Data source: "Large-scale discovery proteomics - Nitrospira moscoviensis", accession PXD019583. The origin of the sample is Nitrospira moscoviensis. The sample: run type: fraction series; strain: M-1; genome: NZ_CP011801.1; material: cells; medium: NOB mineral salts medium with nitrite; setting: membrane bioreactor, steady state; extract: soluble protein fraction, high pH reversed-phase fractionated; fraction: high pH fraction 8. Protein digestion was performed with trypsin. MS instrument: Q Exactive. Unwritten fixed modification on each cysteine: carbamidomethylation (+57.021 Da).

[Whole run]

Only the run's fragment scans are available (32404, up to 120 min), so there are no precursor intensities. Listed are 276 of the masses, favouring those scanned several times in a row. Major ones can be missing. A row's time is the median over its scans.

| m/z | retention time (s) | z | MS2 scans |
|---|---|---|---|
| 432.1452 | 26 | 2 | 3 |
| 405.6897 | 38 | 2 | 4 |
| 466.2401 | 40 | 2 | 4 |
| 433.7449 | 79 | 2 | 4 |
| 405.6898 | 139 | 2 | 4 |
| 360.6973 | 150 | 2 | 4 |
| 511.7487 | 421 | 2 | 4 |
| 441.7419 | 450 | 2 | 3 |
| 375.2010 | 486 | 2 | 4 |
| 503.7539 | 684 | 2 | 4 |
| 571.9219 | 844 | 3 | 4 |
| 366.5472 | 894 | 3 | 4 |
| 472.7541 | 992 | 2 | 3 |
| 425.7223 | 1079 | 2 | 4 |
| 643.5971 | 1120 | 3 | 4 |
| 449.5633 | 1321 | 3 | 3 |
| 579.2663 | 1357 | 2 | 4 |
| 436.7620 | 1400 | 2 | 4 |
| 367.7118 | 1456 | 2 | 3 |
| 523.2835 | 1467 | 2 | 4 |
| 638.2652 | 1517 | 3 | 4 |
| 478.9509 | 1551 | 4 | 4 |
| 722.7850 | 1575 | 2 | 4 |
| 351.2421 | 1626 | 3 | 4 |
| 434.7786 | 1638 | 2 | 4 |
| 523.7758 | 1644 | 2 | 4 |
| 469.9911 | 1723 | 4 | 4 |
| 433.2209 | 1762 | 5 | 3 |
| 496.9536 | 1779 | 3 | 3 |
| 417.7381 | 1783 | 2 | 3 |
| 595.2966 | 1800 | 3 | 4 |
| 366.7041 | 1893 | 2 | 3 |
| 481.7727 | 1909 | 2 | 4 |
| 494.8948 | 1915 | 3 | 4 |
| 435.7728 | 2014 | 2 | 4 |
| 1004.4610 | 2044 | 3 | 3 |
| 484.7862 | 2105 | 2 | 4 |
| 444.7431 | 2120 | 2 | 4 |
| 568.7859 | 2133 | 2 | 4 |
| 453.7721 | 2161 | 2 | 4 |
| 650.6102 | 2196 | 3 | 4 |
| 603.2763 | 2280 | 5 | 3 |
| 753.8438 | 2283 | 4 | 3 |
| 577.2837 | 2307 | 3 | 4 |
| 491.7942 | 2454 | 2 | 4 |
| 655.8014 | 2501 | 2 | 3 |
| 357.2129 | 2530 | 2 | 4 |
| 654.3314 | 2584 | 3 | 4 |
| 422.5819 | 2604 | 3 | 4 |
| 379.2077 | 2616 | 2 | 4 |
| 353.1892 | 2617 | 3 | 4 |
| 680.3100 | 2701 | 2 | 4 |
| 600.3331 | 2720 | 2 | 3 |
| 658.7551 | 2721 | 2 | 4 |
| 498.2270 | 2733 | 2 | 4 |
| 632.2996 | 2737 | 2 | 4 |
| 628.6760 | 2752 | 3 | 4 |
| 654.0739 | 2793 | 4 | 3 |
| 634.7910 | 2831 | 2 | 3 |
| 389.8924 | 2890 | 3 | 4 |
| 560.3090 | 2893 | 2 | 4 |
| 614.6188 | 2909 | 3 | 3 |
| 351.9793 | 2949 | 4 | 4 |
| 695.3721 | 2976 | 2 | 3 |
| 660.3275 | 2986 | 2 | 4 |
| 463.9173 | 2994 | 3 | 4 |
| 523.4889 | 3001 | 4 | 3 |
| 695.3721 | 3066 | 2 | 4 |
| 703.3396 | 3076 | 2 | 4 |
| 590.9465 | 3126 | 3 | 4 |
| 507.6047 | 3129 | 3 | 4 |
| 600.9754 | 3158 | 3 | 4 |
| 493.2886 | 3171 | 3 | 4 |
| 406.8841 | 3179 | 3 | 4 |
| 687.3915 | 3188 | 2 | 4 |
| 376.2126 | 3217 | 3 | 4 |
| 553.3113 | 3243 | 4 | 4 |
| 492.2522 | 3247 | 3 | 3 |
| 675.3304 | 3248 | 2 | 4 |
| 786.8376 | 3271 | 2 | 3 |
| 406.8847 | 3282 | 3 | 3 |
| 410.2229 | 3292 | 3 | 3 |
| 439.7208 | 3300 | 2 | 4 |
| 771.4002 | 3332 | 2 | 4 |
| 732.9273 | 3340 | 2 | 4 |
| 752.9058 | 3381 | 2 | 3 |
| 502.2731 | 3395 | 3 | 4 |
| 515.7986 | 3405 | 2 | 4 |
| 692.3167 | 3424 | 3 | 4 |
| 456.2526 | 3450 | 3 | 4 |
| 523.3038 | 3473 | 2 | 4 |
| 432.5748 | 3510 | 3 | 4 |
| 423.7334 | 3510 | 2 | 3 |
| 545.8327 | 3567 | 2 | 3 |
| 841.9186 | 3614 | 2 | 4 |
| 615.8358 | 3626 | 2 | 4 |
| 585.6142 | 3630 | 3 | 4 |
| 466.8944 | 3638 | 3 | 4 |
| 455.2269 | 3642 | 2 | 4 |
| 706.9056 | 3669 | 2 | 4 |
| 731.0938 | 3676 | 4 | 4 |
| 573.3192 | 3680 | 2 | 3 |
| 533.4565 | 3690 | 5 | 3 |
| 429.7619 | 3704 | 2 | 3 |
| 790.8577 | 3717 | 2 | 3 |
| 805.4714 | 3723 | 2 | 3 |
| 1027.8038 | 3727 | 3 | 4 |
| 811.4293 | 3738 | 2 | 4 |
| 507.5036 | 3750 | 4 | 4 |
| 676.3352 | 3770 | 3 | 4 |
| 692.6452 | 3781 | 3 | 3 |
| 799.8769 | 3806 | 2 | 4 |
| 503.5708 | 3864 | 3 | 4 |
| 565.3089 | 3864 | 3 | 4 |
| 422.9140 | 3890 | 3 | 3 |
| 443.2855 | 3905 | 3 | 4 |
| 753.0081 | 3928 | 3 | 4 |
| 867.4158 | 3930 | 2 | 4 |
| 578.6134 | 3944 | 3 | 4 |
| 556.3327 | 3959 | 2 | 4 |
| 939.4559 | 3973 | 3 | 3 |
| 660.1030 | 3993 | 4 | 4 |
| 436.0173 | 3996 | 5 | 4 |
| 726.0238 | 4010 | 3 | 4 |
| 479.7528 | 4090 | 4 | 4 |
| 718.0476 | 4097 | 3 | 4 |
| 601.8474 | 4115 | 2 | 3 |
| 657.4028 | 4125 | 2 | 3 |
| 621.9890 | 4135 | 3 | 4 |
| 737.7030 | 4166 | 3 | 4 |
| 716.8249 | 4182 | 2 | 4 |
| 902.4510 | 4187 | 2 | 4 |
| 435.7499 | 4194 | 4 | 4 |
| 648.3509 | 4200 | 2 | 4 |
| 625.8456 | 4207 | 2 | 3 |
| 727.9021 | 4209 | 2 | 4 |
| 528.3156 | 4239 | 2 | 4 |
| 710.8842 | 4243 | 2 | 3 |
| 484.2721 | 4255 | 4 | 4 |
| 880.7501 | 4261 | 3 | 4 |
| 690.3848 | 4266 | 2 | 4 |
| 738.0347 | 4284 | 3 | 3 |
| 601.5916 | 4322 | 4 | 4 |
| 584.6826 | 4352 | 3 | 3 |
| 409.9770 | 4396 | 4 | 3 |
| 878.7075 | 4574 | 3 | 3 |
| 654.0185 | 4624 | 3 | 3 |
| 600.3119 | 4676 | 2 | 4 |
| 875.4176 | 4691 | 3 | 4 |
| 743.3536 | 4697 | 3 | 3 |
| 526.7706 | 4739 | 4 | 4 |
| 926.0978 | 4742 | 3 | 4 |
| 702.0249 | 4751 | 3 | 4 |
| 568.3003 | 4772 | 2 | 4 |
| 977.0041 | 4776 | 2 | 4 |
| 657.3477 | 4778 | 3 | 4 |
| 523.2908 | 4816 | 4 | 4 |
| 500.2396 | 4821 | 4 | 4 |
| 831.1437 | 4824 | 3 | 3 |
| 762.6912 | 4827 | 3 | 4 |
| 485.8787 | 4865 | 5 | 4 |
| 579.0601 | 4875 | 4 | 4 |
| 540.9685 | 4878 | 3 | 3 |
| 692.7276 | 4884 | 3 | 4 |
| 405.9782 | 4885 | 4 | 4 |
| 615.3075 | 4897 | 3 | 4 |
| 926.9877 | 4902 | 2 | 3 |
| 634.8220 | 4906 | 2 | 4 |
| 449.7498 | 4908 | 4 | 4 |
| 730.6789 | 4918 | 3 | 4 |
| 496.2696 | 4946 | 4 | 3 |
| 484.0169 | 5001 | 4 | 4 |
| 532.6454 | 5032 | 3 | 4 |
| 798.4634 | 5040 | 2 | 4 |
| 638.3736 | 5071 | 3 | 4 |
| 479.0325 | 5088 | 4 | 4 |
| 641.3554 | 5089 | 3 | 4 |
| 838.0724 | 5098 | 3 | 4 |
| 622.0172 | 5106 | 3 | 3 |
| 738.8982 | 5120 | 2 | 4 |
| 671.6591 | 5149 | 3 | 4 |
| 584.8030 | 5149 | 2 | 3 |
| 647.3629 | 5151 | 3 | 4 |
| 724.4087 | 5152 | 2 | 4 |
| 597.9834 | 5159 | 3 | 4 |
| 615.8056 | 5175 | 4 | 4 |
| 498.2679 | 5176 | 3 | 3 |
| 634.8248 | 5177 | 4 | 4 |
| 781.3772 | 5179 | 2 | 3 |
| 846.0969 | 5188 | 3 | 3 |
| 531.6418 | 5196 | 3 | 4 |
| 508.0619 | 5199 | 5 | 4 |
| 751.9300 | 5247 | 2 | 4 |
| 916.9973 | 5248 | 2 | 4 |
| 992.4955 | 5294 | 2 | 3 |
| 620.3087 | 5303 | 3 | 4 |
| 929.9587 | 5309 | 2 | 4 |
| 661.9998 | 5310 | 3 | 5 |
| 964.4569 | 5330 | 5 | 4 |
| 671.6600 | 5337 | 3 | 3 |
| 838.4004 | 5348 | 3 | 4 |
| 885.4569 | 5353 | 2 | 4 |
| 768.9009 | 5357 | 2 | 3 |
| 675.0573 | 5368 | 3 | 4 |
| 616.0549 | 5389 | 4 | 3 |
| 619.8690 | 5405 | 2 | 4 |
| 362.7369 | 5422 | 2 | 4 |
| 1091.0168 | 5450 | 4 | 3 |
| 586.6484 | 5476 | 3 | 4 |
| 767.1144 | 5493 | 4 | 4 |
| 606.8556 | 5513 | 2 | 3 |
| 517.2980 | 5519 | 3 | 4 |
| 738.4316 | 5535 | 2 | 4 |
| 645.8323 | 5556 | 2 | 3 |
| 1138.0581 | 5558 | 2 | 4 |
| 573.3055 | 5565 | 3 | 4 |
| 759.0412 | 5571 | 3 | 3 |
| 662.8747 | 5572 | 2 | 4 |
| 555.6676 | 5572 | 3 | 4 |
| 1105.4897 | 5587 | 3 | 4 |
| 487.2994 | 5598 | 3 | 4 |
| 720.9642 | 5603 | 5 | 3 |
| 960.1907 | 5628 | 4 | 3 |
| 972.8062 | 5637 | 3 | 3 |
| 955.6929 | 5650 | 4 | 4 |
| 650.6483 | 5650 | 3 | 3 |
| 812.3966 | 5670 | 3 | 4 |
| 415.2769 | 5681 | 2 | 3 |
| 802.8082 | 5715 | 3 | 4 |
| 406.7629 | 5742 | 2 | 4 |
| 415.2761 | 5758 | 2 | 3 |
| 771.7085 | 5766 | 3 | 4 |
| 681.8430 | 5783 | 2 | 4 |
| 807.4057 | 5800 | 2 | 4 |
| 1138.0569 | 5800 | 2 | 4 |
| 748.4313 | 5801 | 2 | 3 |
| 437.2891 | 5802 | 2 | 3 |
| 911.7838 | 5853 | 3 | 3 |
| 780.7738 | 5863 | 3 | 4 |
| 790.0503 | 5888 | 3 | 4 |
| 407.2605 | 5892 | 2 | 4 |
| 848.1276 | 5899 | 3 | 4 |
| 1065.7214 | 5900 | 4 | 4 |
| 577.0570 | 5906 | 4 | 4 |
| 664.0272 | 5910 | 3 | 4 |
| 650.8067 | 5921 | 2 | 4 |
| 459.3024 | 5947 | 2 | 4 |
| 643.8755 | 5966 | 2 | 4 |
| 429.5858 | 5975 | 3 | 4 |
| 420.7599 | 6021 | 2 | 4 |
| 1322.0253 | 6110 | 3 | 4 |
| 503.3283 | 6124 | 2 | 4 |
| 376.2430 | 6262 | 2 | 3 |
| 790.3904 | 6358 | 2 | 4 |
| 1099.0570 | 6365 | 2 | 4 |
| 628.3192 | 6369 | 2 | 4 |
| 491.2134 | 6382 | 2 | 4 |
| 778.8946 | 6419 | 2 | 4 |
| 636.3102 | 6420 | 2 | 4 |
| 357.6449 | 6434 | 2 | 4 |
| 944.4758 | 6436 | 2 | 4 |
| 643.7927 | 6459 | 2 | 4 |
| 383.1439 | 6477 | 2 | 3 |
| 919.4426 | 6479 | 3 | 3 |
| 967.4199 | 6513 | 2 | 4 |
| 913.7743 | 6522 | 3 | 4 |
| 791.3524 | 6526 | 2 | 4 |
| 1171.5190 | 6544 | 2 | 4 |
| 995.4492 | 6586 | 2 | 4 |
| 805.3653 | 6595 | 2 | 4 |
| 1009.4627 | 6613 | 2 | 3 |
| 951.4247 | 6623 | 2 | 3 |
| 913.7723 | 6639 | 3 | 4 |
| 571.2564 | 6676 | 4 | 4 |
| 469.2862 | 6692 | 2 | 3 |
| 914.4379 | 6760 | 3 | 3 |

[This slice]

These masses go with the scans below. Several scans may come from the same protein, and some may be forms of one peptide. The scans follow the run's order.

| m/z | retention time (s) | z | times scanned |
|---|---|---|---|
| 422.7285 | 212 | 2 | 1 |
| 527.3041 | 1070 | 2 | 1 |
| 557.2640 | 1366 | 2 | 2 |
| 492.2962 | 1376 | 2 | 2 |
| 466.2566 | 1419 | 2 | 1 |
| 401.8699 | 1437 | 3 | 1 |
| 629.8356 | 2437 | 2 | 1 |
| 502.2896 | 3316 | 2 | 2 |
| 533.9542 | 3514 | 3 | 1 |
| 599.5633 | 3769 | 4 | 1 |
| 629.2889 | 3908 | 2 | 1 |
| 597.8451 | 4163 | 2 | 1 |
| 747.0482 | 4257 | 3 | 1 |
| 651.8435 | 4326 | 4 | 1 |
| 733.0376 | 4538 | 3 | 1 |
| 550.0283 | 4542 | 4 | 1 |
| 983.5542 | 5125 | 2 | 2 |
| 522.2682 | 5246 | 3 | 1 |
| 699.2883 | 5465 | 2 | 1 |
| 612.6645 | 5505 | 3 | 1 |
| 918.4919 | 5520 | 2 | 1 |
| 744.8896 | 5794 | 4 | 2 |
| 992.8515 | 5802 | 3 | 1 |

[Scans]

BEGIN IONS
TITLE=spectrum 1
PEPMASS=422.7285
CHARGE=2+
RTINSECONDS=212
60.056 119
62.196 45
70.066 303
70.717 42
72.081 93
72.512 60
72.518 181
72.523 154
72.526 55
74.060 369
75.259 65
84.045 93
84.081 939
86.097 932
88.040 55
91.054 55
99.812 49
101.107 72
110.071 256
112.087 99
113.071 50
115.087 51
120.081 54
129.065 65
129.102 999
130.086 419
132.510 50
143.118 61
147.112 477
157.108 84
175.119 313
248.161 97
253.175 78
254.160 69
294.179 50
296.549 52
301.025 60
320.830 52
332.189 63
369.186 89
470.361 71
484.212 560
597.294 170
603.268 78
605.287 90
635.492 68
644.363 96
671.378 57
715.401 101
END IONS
First choice: RPDDLTK
Estimated confidence: 99%
From: Pentapeptide repeat-containing protein (NITMOv2_1338, A0A0K2G9W8)
Ion assignments: {"70.066": "immonium P", "74.060": "immonium T", "84.081": "immonium K-NH3", "86.097": "immonium L/I", "88.040": "immonium D", "101.107": "immonium K", "112.087": "immonium R-NH3", "129.102": "y1-H2O", "130.086": "y1-NH3", "147.112": "y1", "248.161": "y2", "254.160": "b2", "369.186": "b3", "484.212": "b4", "597.294": "b5"}

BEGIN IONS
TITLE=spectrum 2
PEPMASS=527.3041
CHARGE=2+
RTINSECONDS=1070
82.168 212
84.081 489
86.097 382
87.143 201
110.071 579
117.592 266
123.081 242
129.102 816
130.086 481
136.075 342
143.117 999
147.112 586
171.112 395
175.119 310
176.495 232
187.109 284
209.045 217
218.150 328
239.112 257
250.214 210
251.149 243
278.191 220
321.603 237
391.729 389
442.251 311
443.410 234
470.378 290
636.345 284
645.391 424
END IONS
First choice: AVTHLNISAK
Estimated confidence: 99%
From: L-allo-threonine aldolase (ltaA, A0A0K2GAZ3)
Ion assignments: {"84.081": "immonium K-NH3", "86.097": "immonium L/I", "110.071": "immonium H", "129.102": "y1-H2O", "130.086": "y1-NH3", "143.117": "a2", "147.112": "y1", "171.112": "b2", "218.150": "y2", "239.112": "int(TH)", "251.149": "int(HL)", "391.729": "y7++", "442.251": "y8++", "636.345": "b6", "645.391": "y6"}

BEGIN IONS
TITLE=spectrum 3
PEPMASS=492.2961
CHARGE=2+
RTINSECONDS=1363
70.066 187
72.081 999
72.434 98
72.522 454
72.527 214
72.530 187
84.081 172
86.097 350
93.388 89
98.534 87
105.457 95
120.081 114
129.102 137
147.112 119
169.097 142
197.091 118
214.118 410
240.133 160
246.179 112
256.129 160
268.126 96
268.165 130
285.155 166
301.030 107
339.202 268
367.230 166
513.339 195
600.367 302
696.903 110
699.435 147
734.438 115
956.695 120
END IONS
First choice: VNAVSPAVVK
Estimated confidence: 99%
From: Putative 3-oxoacyl-(Acyl-carrier-protein) reductase (NITMOv2_4239, A0A0K2GI21)
Ion assignments: {"70.066": "immonium P", "72.081": "immonium V", "84.081": "immonium K-NH3", "129.102": "y1-H2O", "147.112": "y1", "169.097": "int(PA)", "197.091": "b2-NH3", "214.118": "b2", "246.179": "y2", "256.129": "int(SPA)", "268.126": "b3-NH3", "268.165": "int(PAV)", "285.155": "b3", "513.339": "y5", "600.367": "y6", "699.435": "y7"}

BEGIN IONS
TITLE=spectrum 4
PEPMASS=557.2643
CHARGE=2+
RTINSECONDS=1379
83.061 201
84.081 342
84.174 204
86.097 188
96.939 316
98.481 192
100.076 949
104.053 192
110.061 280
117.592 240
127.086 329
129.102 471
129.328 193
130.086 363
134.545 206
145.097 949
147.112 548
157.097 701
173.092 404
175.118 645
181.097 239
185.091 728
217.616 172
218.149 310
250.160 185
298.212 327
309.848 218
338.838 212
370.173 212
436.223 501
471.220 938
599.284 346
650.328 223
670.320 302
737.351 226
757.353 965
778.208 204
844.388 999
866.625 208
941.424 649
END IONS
First choice: ATPSSAYSMAK
Estimated confidence: 99%
From: Putative 3-oxoacyl-(Acyl-carrier-protein) reductase (NITMOv2_4239, A0A0K2GI21)
Ion assignments: {"84.081": "immonium K-NH3", "104.053": "immonium M", "129.102": "y1-H2O", "130.086": "y1-NH3", "145.097": "a2", "147.112": "y1", "157.097": "int(PS-CO)", "173.092": "b2", "185.091": "int(PS)", "218.149": "y2", "370.173": "y7-H2O++", "436.223": "y4", "471.220": "y9++", "599.284": "y5", "670.320": "y6", "757.353": "y7", "844.388": "y8", "941.424": "y9"}

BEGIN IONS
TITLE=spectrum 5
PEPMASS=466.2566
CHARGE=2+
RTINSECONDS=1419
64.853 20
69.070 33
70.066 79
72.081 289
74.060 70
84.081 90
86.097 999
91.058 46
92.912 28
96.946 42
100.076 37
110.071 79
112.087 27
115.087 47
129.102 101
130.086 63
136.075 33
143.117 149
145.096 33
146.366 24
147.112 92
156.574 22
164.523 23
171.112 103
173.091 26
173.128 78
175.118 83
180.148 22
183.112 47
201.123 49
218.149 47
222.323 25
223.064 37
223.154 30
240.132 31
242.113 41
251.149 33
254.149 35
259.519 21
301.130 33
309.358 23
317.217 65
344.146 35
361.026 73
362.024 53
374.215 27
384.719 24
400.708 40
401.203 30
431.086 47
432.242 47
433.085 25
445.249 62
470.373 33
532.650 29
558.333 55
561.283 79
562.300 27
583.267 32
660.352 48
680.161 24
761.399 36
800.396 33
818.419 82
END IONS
First choice: IGTVEDVAK
Estimated confidence: 99%
From: Putative 3-oxoacyl-(Acyl-carrier-protein) reductase (NITMOv2_4239, A0A0K2GI21)
Ion assignments: {"72.081": "immonium V", "74.060": "immonium T", "84.081": "immonium K-NH3", "86.097": "immonium L/I", "129.102": "y1-H2O", "130.086": "y1-NH3", "143.117": "a2", "147.112": "y1", "171.112": "b2", "201.123": "y2-NH3", "218.149": "y2", "254.149": "b3-H2O", "317.217": "y3", "400.708": "y8-H2O++", "401.203": "y8-NH3++", "432.242": "y4", "561.283": "y5", "660.352": "y6", "761.399": "y7", "818.419": "y8"}

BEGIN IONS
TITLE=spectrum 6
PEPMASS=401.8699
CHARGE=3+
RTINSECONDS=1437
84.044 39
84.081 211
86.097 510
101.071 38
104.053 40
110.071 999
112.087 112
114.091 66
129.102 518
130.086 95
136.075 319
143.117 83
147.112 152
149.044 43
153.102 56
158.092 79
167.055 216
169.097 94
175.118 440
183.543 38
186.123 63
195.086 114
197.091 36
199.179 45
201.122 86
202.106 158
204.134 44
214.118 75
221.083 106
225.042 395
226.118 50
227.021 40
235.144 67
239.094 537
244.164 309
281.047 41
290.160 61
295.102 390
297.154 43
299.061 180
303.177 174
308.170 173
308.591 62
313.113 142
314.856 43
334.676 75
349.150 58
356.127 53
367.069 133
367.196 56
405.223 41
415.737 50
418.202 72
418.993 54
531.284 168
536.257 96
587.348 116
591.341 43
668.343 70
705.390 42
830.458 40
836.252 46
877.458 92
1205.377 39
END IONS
First choice: HGIPMHLDGAR
Estimated confidence: 99%
From: L-allo-threonine aldolase (ltaA, A0A0K2GAZ3)
Ion assignments: {"86.097": "immonium L/I", "104.053": "immonium M", "110.071": "immonium H", "112.087": "immonium R-NH3", "158.092": "y1-NH3", "175.118": "y1", "195.086": "b2", "290.160": "b3-H2O", "303.177": "y3", "308.170": "b3", "334.676": "y6++", "405.223": "b4", "418.202": "y4", "531.284": "y5", "536.257": "b5", "668.343": "y6"}

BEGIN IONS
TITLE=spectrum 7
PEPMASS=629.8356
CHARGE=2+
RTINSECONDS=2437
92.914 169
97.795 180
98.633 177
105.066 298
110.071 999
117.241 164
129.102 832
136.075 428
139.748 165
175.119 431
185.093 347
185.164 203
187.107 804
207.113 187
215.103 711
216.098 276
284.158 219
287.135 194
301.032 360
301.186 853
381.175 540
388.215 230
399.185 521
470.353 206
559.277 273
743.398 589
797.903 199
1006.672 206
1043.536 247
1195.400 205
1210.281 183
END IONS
First choice: DVTTVIAGNSPGK
Estimated confidence: 90%
From: Putative 3-oxoacyl-(Acyl-carrier-protein) reductase (NITMOv2_4239, A0A0K2GI21)
Ion assignments: {"129.102": "y1-H2O", "187.107": "a2", "215.103": "b2", "284.158": "y3-NH3", "301.186": "y3", "388.215": "y4", "399.185": "b4-H2O", "559.277": "y6", "743.398": "y8"}

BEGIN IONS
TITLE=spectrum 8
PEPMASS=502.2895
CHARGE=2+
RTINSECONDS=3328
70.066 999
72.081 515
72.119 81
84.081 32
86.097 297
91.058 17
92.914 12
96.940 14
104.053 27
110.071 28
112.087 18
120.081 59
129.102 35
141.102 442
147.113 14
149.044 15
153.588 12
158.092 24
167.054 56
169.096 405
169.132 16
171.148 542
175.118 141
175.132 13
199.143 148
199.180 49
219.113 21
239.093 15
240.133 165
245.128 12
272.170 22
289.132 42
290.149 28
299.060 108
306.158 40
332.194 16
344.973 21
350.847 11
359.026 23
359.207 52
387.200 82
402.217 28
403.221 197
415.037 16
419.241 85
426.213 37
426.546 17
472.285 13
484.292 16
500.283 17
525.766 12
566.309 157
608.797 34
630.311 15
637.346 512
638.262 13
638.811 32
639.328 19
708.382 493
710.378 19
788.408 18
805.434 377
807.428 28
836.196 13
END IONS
First choice: VVPAAFIMR
Estimated confidence: 99%
From: Pentapeptide repeat-containing protein (NITMOv2_1338, A0A0K2G9W8)
Ion assignments: {"70.066": "immonium P", "72.081": "immonium V", "86.097": "immonium L/I", "104.053": "immonium M", "112.087": "immonium R-NH3", "120.081": "immonium F", "141.102": "int(PA-CO)", "158.092": "y1-NH3", "169.096": "int(PA)", "171.148": "a2", "175.118": "y1", "199.143": "b2", "219.113": "int(AF)", "240.133": "int(PAA)", "245.128": "int(IM)", "289.132": "y2-NH3", "290.149": "int(AAF)", "306.158": "y2", "332.194": "int(AFI)", "387.200": "int(PAAF)", "402.217": "y3-NH3", "403.221": "y7++", "419.241": "y3", "500.283": "int(PAAFI)", "566.309": "y4", "637.346": "y5", "708.382": "y6", "788.408": "y7-NH3", "805.434": "y7"}

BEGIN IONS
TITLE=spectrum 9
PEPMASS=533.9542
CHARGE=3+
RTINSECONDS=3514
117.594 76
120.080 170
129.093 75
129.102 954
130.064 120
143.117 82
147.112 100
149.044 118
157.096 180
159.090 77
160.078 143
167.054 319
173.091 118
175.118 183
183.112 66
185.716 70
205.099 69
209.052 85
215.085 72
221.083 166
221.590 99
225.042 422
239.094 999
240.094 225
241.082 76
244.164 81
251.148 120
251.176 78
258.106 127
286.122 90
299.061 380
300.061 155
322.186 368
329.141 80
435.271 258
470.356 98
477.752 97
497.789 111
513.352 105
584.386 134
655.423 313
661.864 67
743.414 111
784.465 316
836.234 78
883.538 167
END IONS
First choice: GVMTAEQVEAAIRPK
Estimated confidence: 99%
From: L-allo-threonine aldolase (ltaA, A0A0K2GAZ3)
Ion assignments: {"129.102": "a2", "147.112": "y1", "157.096": "b2", "244.164": "y2", "497.789": "y9-NH3++", "513.352": "y4", "584.386": "y5", "655.423": "y6", "784.465": "y7", "883.538": "y8"}

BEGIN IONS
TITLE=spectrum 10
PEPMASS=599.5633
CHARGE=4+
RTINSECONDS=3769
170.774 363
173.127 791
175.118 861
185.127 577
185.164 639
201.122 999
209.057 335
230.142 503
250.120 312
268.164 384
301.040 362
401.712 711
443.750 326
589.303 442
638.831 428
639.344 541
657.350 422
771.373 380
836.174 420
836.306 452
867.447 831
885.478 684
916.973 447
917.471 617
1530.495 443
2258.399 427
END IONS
First choice: ISPQHVETNIVIFDVEDQRR
Estimated confidence: 90%
From: L-allo-threonine aldolase (ltaA, A0A0K2GAZ3)
Ion assignments: {"173.127": "a2", "175.118": "y1", "201.122": "b2", "230.142": "y3++", "401.712": "y6++", "589.303": "y9++", "638.831": "y10++", "657.350": "y16+++", "867.447": "y14++", "916.973": "y15++", "917.471": "y15++ iso1"}

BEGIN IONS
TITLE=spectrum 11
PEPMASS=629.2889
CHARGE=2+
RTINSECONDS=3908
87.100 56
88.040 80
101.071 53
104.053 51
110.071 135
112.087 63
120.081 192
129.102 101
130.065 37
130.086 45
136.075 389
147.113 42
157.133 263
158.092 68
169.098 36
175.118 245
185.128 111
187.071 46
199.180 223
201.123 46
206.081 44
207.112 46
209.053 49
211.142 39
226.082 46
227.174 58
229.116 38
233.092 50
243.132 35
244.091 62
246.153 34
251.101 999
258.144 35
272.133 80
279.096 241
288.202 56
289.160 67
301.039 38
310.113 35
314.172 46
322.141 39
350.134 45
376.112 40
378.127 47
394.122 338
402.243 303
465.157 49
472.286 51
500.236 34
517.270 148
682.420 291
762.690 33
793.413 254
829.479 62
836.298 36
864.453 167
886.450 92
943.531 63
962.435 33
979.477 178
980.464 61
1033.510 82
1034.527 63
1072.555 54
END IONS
First choice: DYDAYLDLNR
Estimated confidence: 99%
From: Putative 3-oxoacyl-(Acyl-carrier-protein) reductase (NITMOv2_4239, A0A0K2GI21)
Ion assignments: {"88.040": "a1", "112.087": "immonium R-NH3", "136.075": "immonium Y", "158.092": "y1-NH3", "175.118": "y1", "187.071": "int(DA)", "201.123": "int(LD-CO)", "229.116": "int(LD)", "251.101": "a2", "272.133": "y2-NH3", "279.096": "b2", "289.160": "y2", "350.134": "int(YDA)", "376.112": "b3-H2O", "394.122": "b3", "402.243": "y3", "465.157": "b4", "517.270": "y4", "793.413": "y6", "864.453": "y7", "979.477": "y8"}

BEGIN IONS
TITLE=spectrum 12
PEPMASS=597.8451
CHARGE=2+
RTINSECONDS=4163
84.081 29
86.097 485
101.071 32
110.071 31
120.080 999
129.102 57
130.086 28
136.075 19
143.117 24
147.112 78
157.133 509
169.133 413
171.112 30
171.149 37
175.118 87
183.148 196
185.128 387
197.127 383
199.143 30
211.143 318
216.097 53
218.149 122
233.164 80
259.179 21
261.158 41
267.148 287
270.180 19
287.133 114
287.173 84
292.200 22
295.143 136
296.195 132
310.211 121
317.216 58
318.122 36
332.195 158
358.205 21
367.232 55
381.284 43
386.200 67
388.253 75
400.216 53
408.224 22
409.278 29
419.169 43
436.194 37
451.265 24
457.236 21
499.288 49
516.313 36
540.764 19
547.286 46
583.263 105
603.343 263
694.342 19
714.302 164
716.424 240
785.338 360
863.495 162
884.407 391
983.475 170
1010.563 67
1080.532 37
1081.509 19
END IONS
First choice: ALFFISQAVAK
Estimated confidence: 99%
From: Putative 3-oxoacyl-(Acyl-carrier-protein) reductase (NITMOv2_4239, A0A0K2GI21)
Ion assignments: {"84.081": "immonium K-NH3", "86.097": "immonium L/I", "101.071": "immonium Q", "120.080": "immonium F", "129.102": "y1-H2O", "130.086": "y1-NH3", "143.117": "int(AV-CO)", "147.112": "y1", "157.133": "a2", "171.112": "int(AV)", "185.128": "b2", "216.097": "int(SQ)", "218.149": "y2", "233.164": "int(LF-CO)", "261.158": "int(LF)", "267.148": "int(FF-CO)", "287.133": "int(SQA)", "295.143": "int(FF)", "317.216": "y3", "332.195": "b3", "386.200": "int(SQAV)", "388.253": "y4", "400.216": "int(ISQA)", "408.224": "int(LFF)", "499.288": "y5-NH3", "516.313": "y5", "603.343": "y6", "716.424": "y7", "863.495": "y8", "1010.563": "y9"}
Likely co-fragmented peptide: LPVVAMFTCR (2+, m/z 597.31): y1 175.118, b2 211.143, b3 310.211, b4 409.278, y3 436.194, y4 583.263, y5 714.302, y6 785.338, y7 884.407, y8 983.475, y9 1080.532

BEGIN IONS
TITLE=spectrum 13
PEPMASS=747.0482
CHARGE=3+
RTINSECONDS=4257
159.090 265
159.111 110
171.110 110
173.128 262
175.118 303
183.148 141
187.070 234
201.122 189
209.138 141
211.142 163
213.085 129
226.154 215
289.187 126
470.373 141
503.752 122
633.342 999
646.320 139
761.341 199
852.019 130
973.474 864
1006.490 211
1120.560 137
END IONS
First choice: ISPQHVETNIVIFDVEDQR
Estimated confidence: 90%
From: L-allo-threonine aldolase (ltaA, A0A0K2GAZ3)
Ion assignments: {"173.128": "a2", "175.118": "y1", "201.122": "b2", "503.752": "b9++", "646.320": "y5", "761.341": "y6", "1006.490": "b9", "1120.560": "y9"}

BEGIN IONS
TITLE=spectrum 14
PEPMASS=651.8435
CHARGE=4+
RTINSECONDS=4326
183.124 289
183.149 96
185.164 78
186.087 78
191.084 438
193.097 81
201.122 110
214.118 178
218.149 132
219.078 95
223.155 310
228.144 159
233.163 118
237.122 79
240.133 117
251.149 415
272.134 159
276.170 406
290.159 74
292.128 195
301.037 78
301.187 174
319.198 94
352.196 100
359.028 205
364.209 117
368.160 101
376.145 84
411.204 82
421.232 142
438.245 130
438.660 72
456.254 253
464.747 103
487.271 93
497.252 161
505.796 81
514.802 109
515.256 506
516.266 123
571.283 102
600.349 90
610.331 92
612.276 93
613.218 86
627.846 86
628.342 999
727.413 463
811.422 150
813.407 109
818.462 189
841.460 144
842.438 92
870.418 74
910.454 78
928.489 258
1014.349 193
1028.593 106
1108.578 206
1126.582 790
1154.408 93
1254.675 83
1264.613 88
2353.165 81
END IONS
First choice: HITYLVNAAGYFKPTPFLDHTAK
Estimated confidence: 99%
From: Putative 3-oxoacyl-(Acyl-carrier-protein) reductase (NITMOv2_4239, A0A0K2GI21)
Ion assignments: {"186.087": "int(NA)", "201.122": "y2-NH3", "214.118": "int(VN)", "218.149": "y2", "223.155": "a2", "251.149": "b2", "276.170": "int(FK)", "292.128": "int(AGY)", "301.187": "y3-H2O", "319.198": "y3", "352.196": "b3", "364.209": "b6++", "368.160": "int(GYF)", "421.232": "b7++", "438.245": "y4-H2O", "456.254": "y4", "464.747": "y8++", "497.252": "b4-H2O", "515.256": "b4", "571.283": "y5", "600.349": "a5", "610.331": "b5-H2O", "627.846": "y11++", "628.342": "b5", "727.413": "b6", "811.422": "y14++", "841.460": "b7", "928.489": "y8", "1108.578": "y10-H2O", "1126.582": "y10", "1254.675": "y11"}

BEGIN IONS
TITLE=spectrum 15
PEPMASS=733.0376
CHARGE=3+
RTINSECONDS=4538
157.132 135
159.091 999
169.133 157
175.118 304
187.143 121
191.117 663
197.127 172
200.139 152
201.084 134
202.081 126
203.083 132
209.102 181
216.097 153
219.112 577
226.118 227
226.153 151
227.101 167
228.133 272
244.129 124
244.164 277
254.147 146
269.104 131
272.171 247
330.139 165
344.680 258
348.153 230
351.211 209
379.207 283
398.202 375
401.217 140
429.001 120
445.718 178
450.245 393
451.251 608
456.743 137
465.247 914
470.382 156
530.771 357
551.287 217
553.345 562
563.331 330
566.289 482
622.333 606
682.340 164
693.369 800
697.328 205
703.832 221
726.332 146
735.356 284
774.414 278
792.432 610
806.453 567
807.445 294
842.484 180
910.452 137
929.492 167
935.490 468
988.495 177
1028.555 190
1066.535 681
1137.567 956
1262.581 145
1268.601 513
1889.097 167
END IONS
First choice: AGLHALTQHMAMELAGYNIR
Estimated confidence: 99%
From: Putative 3-oxoacyl-(Acyl-carrier-protein) reductase (NITMOv2_4239, A0A0K2GI21)
Ion assignments: {"175.118": "y1", "200.139": "int(NI-CO)", "203.083": "int(MA)", "209.102": "int(HA)", "228.133": "int(NI)", "269.104": "int(HM)", "351.211": "a4", "379.207": "b4", "450.245": "b5", "456.743": "b9-NH3++", "465.247": "b9++", "530.771": "b10++", "563.331": "b6", "566.289": "b11++", "622.333": "y5", "693.369": "y6", "774.414": "b8-H2O", "792.432": "b8", "806.453": "y7", "929.492": "b9", "935.490": "y8", "1066.535": "y9", "1137.567": "y10", "1268.601": "y11"}

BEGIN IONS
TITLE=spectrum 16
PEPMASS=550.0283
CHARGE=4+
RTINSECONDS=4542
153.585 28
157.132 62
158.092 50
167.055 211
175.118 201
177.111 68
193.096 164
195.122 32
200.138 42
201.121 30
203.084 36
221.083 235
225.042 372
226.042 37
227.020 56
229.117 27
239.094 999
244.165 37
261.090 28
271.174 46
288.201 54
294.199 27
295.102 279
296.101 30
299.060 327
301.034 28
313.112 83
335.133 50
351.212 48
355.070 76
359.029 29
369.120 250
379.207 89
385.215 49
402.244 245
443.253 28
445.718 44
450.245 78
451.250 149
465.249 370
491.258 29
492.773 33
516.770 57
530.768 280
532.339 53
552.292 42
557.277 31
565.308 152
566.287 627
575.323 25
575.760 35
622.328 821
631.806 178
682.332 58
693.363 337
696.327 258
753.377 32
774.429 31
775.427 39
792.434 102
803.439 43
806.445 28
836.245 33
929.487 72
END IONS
The same neutral mass as scan 15, in a different charge state and at about the same time. The peaks in common include that scan's b9, b9++, b10++, b11++, y1, y5, y6 and y7.
First choice: AGLHALTQHMAMELAGYNIR
Estimated confidence: 99%
From: Putative 3-oxoacyl-(Acyl-carrier-protein) reductase (NITMOv2_4239, A0A0K2GI21)
Ion assignments: {"158.092": "y1-NH3", "175.118": "y1", "203.084": "int(MA)", "261.090": "int(ME)", "271.174": "y2-NH3", "288.201": "y2", "335.133": "int(GYN)", "351.212": "a4", "379.207": "b4", "385.215": "y3-NH3", "402.244": "y3", "450.245": "b5", "465.249": "b9++", "530.768": "b10++", "557.277": "b11-H2O++", "565.308": "y4", "566.287": "b11++", "622.328": "y5", "631.806": "b12++", "693.363": "y6", "696.327": "b13++", "774.429": "b8-H2O", "792.434": "b8", "806.445": "y7", "929.487": "b9"}

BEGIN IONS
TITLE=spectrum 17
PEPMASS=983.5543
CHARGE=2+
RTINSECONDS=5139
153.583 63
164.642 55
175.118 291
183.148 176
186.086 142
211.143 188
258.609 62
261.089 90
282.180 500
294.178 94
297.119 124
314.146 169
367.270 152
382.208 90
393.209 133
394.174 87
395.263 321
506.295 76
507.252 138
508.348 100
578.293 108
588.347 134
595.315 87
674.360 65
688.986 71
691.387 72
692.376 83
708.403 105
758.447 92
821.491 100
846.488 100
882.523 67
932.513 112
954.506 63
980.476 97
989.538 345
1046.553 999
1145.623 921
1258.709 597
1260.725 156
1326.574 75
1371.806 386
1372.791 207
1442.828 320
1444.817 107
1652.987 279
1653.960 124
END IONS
First choice: ANQPLALIVGGSSGIGLATAR
Estimated confidence: 98%
From: Putative 3-oxoacyl-(Acyl-carrier-protein) reductase (NITMOv2_4239, A0A0K2GI21)
Ion assignments: {"175.118": "y1", "183.148": "int(PL-CO)", "186.086": "b2", "211.143": "int(PL)", "282.180": "int(PLA)", "297.119": "b3-NH3", "314.146": "b3", "394.174": "b4-NH3", "395.263": "int(PLAL)", "507.252": "b5-NH3", "508.348": "int(PLALI)", "578.293": "b6-NH3", "588.347": "y6", "595.315": "b6", "691.387": "b7-NH3", "708.403": "b7", "758.447": "y8", "821.491": "b8", "932.513": "y10", "989.538": "y11", "1046.553": "y12", "1145.623": "y13", "1258.709": "y14", "1371.806": "y15", "1442.828": "y16", "1652.987": "y18"}

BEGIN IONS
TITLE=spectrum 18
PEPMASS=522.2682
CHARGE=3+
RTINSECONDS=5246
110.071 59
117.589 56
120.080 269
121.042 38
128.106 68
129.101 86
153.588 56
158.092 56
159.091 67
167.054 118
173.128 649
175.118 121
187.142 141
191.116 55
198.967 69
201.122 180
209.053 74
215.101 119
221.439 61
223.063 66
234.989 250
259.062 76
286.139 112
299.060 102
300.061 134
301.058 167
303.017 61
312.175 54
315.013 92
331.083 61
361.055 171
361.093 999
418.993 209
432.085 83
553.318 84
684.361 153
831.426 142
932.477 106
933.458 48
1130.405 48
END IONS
First choice: TVVDAFTFMLQHR
Estimated confidence: 99%
From: Uncharacterized protein (NITMOv2_1483, A0A0K2GAF0)
Ion assignments: {"110.071": "immonium H", "120.080": "immonium F", "158.092": "y1-NH3", "173.128": "a2", "175.118": "y1", "201.122": "b2", "286.139": "int(VDA)", "312.175": "y2", "553.318": "y4", "684.361": "y5", "831.426": "y6", "932.477": "y7"}

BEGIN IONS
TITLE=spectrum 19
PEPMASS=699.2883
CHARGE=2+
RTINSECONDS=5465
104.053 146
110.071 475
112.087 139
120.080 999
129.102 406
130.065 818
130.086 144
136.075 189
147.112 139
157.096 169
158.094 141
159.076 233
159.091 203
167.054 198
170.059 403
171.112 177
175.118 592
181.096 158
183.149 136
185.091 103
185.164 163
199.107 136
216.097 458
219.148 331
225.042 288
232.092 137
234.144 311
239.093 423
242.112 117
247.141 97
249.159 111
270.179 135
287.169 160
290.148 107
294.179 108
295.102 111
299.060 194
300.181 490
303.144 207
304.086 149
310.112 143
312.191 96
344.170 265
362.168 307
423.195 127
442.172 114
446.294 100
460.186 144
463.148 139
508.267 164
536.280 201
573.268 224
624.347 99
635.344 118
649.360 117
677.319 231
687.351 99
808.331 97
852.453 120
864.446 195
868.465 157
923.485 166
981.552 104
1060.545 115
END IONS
First choice: unidentified

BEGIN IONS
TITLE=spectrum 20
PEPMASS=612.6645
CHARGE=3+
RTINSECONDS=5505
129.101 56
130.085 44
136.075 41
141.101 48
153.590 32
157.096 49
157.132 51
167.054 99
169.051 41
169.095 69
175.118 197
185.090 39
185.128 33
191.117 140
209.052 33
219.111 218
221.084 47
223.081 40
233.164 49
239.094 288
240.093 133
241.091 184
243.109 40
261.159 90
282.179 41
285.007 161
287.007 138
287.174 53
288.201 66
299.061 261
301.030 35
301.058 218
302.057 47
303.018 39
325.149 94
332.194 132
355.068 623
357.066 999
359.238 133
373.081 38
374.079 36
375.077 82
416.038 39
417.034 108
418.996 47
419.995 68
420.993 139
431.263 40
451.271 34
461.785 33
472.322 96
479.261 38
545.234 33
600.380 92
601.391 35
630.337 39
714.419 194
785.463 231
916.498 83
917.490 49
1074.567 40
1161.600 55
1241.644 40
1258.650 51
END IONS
First choice: FALFVPSGTMANQLAIR
Estimated confidence: 99%
From: L-allo-threonine aldolase (ltaA, A0A0K2GAZ3)
Ion assignments: {"175.118": "y1", "191.117": "a2", "219.111": "b2", "288.201": "y2", "332.194": "b3", "359.238": "y3", "431.263": "int(ALFV)", "451.271": "a4", "472.322": "y4", "479.261": "b4", "545.234": "int(PSGTMA)", "600.380": "y5", "714.419": "y6", "785.463": "y7", "916.498": "y8", "1074.567": "y10", "1161.600": "y11", "1258.650": "y12"}

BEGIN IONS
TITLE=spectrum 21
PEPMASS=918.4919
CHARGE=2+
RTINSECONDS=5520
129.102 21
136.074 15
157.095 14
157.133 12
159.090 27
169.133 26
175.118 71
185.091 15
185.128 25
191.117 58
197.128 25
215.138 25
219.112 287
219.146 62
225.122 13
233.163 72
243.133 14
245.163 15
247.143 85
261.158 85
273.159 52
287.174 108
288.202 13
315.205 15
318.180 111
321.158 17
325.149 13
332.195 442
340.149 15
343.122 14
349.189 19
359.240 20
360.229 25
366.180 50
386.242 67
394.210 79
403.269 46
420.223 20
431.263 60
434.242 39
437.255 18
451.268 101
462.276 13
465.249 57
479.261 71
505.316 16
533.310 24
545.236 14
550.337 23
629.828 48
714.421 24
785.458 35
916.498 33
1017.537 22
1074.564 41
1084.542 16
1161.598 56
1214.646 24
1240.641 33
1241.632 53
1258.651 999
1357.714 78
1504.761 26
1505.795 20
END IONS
The same neutral mass as scan 20, at another charge and at about the same time. The peaks in common include that scan's y2, y3, y6, y7, y8, y10, y11 and y12.
First choice: FALFVPSGTMANQLAIR
Estimated confidence: 99%
From: L-allo-threonine aldolase (ltaA, A0A0K2GAZ3)
Ion assignments: {"157.095": "int(PS-CO)", "157.133": "int(AL-CO)", "169.133": "int(VP-CO)", "175.118": "y1", "185.091": "int(PS)", "185.128": "int(AL)", "191.117": "a2", "197.128": "int(VP)", "219.112": "b2", "219.146": "int(FV-CO)", "233.163": "int(LF-CO)", "247.143": "int(FV)", "261.158": "int(LF)", "288.202": "y2", "332.195": "b3", "359.240": "y3", "360.229": "int(LFV)", "431.263": "int(ALFV)", "451.268": "a4", "479.261": "b4", "545.236": "int(PSGTMA)", "629.828": "y12++", "714.421": "y6", "785.458": "y7", "916.498": "y8", "1017.537": "y9", "1074.564": "y10", "1161.598": "y11", "1240.641": "y12-H2O", "1241.632": "y12-NH3", "1258.651": "y12", "1357.714": "y13"}

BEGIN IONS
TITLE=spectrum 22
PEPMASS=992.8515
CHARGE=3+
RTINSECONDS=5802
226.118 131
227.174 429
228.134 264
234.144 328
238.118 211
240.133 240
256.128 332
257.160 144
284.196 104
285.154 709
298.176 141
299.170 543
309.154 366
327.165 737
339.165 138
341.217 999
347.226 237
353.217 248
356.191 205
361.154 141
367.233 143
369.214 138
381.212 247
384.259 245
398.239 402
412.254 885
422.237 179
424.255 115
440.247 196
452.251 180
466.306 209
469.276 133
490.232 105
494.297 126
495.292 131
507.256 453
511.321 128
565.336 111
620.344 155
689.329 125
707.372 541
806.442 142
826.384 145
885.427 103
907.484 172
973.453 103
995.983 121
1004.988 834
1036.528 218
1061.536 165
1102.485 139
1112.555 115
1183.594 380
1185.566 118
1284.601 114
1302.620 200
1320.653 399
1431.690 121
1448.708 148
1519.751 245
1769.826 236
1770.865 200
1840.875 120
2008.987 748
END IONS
First choice: LLNAVAATTLPAASYAQHFETVSLCLSK
Estimated confidence: 99%
From: L-allo-threonine aldolase (ltaA, A0A0K2GAZ3)
Ion assignments: {"227.174": "b2", "228.134": "int(LN)", "234.144": "y2", "240.133": "int(PAA)", "285.154": "int(NAV)", "299.170": "int(LNA)", "327.165": "int(PAAS)", "341.217": "b3", "347.226": "y3", "353.217": "int(LPAA)", "356.191": "int(NAVA)", "361.154": "int(SLC)", "384.259": "a4", "398.239": "int(LNAV)", "412.254": "b4", "490.232": "y4-NH3", "494.297": "b5-NH3", "507.256": "y4", "511.321": "b5", "565.336": "b6-NH3", "620.344": "y5", "707.372": "y6", "806.442": "y7", "885.427": "y15++", "907.484": "y8", "995.983": "y18-H2O++", "1004.988": "y18++", "1036.528": "y9", "1061.536": "y19++", "1183.594": "y10", "1320.653": "y11", "1431.690": "y12-NH3", "1448.708": "y12", "1519.751": "y13", "1769.826": "y15", "1840.875": "y16", "2008.987": "y18"}

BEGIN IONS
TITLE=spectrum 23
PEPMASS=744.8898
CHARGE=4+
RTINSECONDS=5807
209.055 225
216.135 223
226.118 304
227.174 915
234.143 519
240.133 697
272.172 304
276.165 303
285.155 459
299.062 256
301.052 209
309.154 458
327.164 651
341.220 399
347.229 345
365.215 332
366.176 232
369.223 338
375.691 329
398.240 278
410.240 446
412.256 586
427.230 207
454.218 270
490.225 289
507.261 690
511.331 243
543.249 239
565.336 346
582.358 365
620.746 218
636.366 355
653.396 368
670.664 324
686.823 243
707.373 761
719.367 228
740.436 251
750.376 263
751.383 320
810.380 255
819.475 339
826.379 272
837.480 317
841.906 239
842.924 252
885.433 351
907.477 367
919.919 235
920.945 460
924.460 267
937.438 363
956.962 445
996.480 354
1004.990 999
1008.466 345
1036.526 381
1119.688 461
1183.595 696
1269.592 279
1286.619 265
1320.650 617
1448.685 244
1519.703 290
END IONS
Same neutral mass as scan 22, at another charge and at about the same time. Shared peaks include scan 22's y4, y6, y8, y9, y10, y11, y15++ and y18++.
First choice: LLNAVAATTLPAASYAQHFETVSLCLSK
Estimated confidence: 99%
From: L-allo-threonine aldolase (ltaA, A0A0K2GAZ3)
Ion assignments: {"216.135": "y2-H2O", "227.174": "b2", "234.143": "y2", "240.133": "int(PAA)", "285.155": "int(NAV)", "327.164": "int(PAAS)", "341.220": "b3", "347.229": "y3", "398.240": "int(LNAV)", "412.256": "b4", "490.225": "y4-NH3", "507.261": "y4", "511.331": "b5", "565.336": "b6-NH3", "582.358": "b6", "636.366": "b7-NH3", "653.396": "b7", "707.373": "y6", "751.383": "y13-H2O++", "837.480": "b9-H2O", "841.906": "y14++", "885.433": "y15++", "907.477": "y8", "920.945": "y16++", "996.480": "y18-NH3++", "1004.990": "y18++", "1036.526": "y9", "1183.595": "y10", "1320.650": "y11"}

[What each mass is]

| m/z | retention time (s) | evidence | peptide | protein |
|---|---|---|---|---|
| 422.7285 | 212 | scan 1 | RPDDLTK | Pentapeptide repeat-containing protein (A0A0K2G9W8) |
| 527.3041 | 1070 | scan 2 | AVTHLNISAK | ltaA |
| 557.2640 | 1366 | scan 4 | ATPSSAYSMAK | Putative 3-oxoacyl-(Acyl-carrier-protein) reductase (A0A0K2GI21) |
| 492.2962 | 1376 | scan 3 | VNAVSPAVVK | Putative 3-oxoacyl-(Acyl-carrier-protein) reductase (A0A0K2GI21) |
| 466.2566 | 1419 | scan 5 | IGTVEDVAK | Putative 3-oxoacyl-(Acyl-carrier-protein) reductase (A0A0K2GI21) |
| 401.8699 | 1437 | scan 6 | HGIPMHLDGAR | ltaA |
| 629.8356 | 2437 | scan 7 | DVTTVIAGNSPGK | Putative 3-oxoacyl-(Acyl-carrier-protein) reductase (A0A0K2GI21) |
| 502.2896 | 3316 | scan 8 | VVPAAFIMR | Pentapeptide repeat-containing protein (A0A0K2G9W8) |
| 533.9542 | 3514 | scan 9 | GVMTAEQVEAAIRPK | ltaA |
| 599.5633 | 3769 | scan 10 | ISPQHVETNIVIFDVEDQRR | ltaA |
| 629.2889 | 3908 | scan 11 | DYDAYLDLNR | Putative 3-oxoacyl-(Acyl-carrier-protein) reductase (A0A0K2GI21) |
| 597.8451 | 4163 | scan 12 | ALFFISQAVAK | Putative 3-oxoacyl-(Acyl-carrier-protein) reductase (A0A0K2GI21) |
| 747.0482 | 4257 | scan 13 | ISPQHVETNIVIFDVEDQR | ltaA |
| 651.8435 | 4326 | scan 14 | HITYLVNAAGYFKPTPFLDHTAK | Putative 3-oxoacyl-(Acyl-carrier-protein) reductase (A0A0K2GI21) |
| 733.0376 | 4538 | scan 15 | AGLHALTQHMAMELAGYNIR | Putative 3-oxoacyl-(Acyl-carrier-protein) reductase (A0A0K2GI21) |
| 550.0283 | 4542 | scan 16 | AGLHALTQHMAMELAGYNIR | Putative 3-oxoacyl-(Acyl-carrier-protein) reductase (A0A0K2GI21) |
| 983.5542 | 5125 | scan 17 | ANQPLALIVGGSSGIGLATAR | Putative 3-oxoacyl-(Acyl-carrier-protein) reductase (A0A0K2GI21) |
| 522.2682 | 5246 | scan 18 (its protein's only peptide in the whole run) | TVVDAFTFMLQHR | Uncharacterized protein (A0A0K2GAF0) (rests on one peptide) |
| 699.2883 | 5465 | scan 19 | not assigned | - |
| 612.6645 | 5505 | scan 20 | FALFVPSGTMANQLAIR | ltaA |
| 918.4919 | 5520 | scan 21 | FALFVPSGTMANQLAIR | ltaA |
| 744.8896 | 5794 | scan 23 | LLNAVAATTLPAASYAQHFETVSLCLSK | ltaA |
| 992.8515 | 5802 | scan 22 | LLNAVAATTLPAASYAQHFETVSLCLSK | ltaA |

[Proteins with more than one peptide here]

- Scans 1 and 8: 2 peptides of Pentapeptide repeat-containing protein (NITMOv2_1338, A0A0K2G9W8). These scans cover residues 118-126 and 301-307 of its 359 residues.
- Scans 2, 6, 9, 10, 13, 20, 21, 22 and 23: 7 peptides of L-allo-threonine aldolase (ltaA, A0A0K2GAZ3). These scans cover residues 51-67, 108-122, 161-199, 274-293 and 319-328 of its 343 residues.
- Scans 3, 4, 5, 7, 11, 12, 14, 15, 16 and 17: 9 peptides of Putative 3-oxoacyl-(Acyl-carrier-protein) reductase (NITMOv2_4239, A0A0K2GI21). These scans cover residues 4-24, 30-42, 82-125, 149-189 and 218-226 of its 255 residues.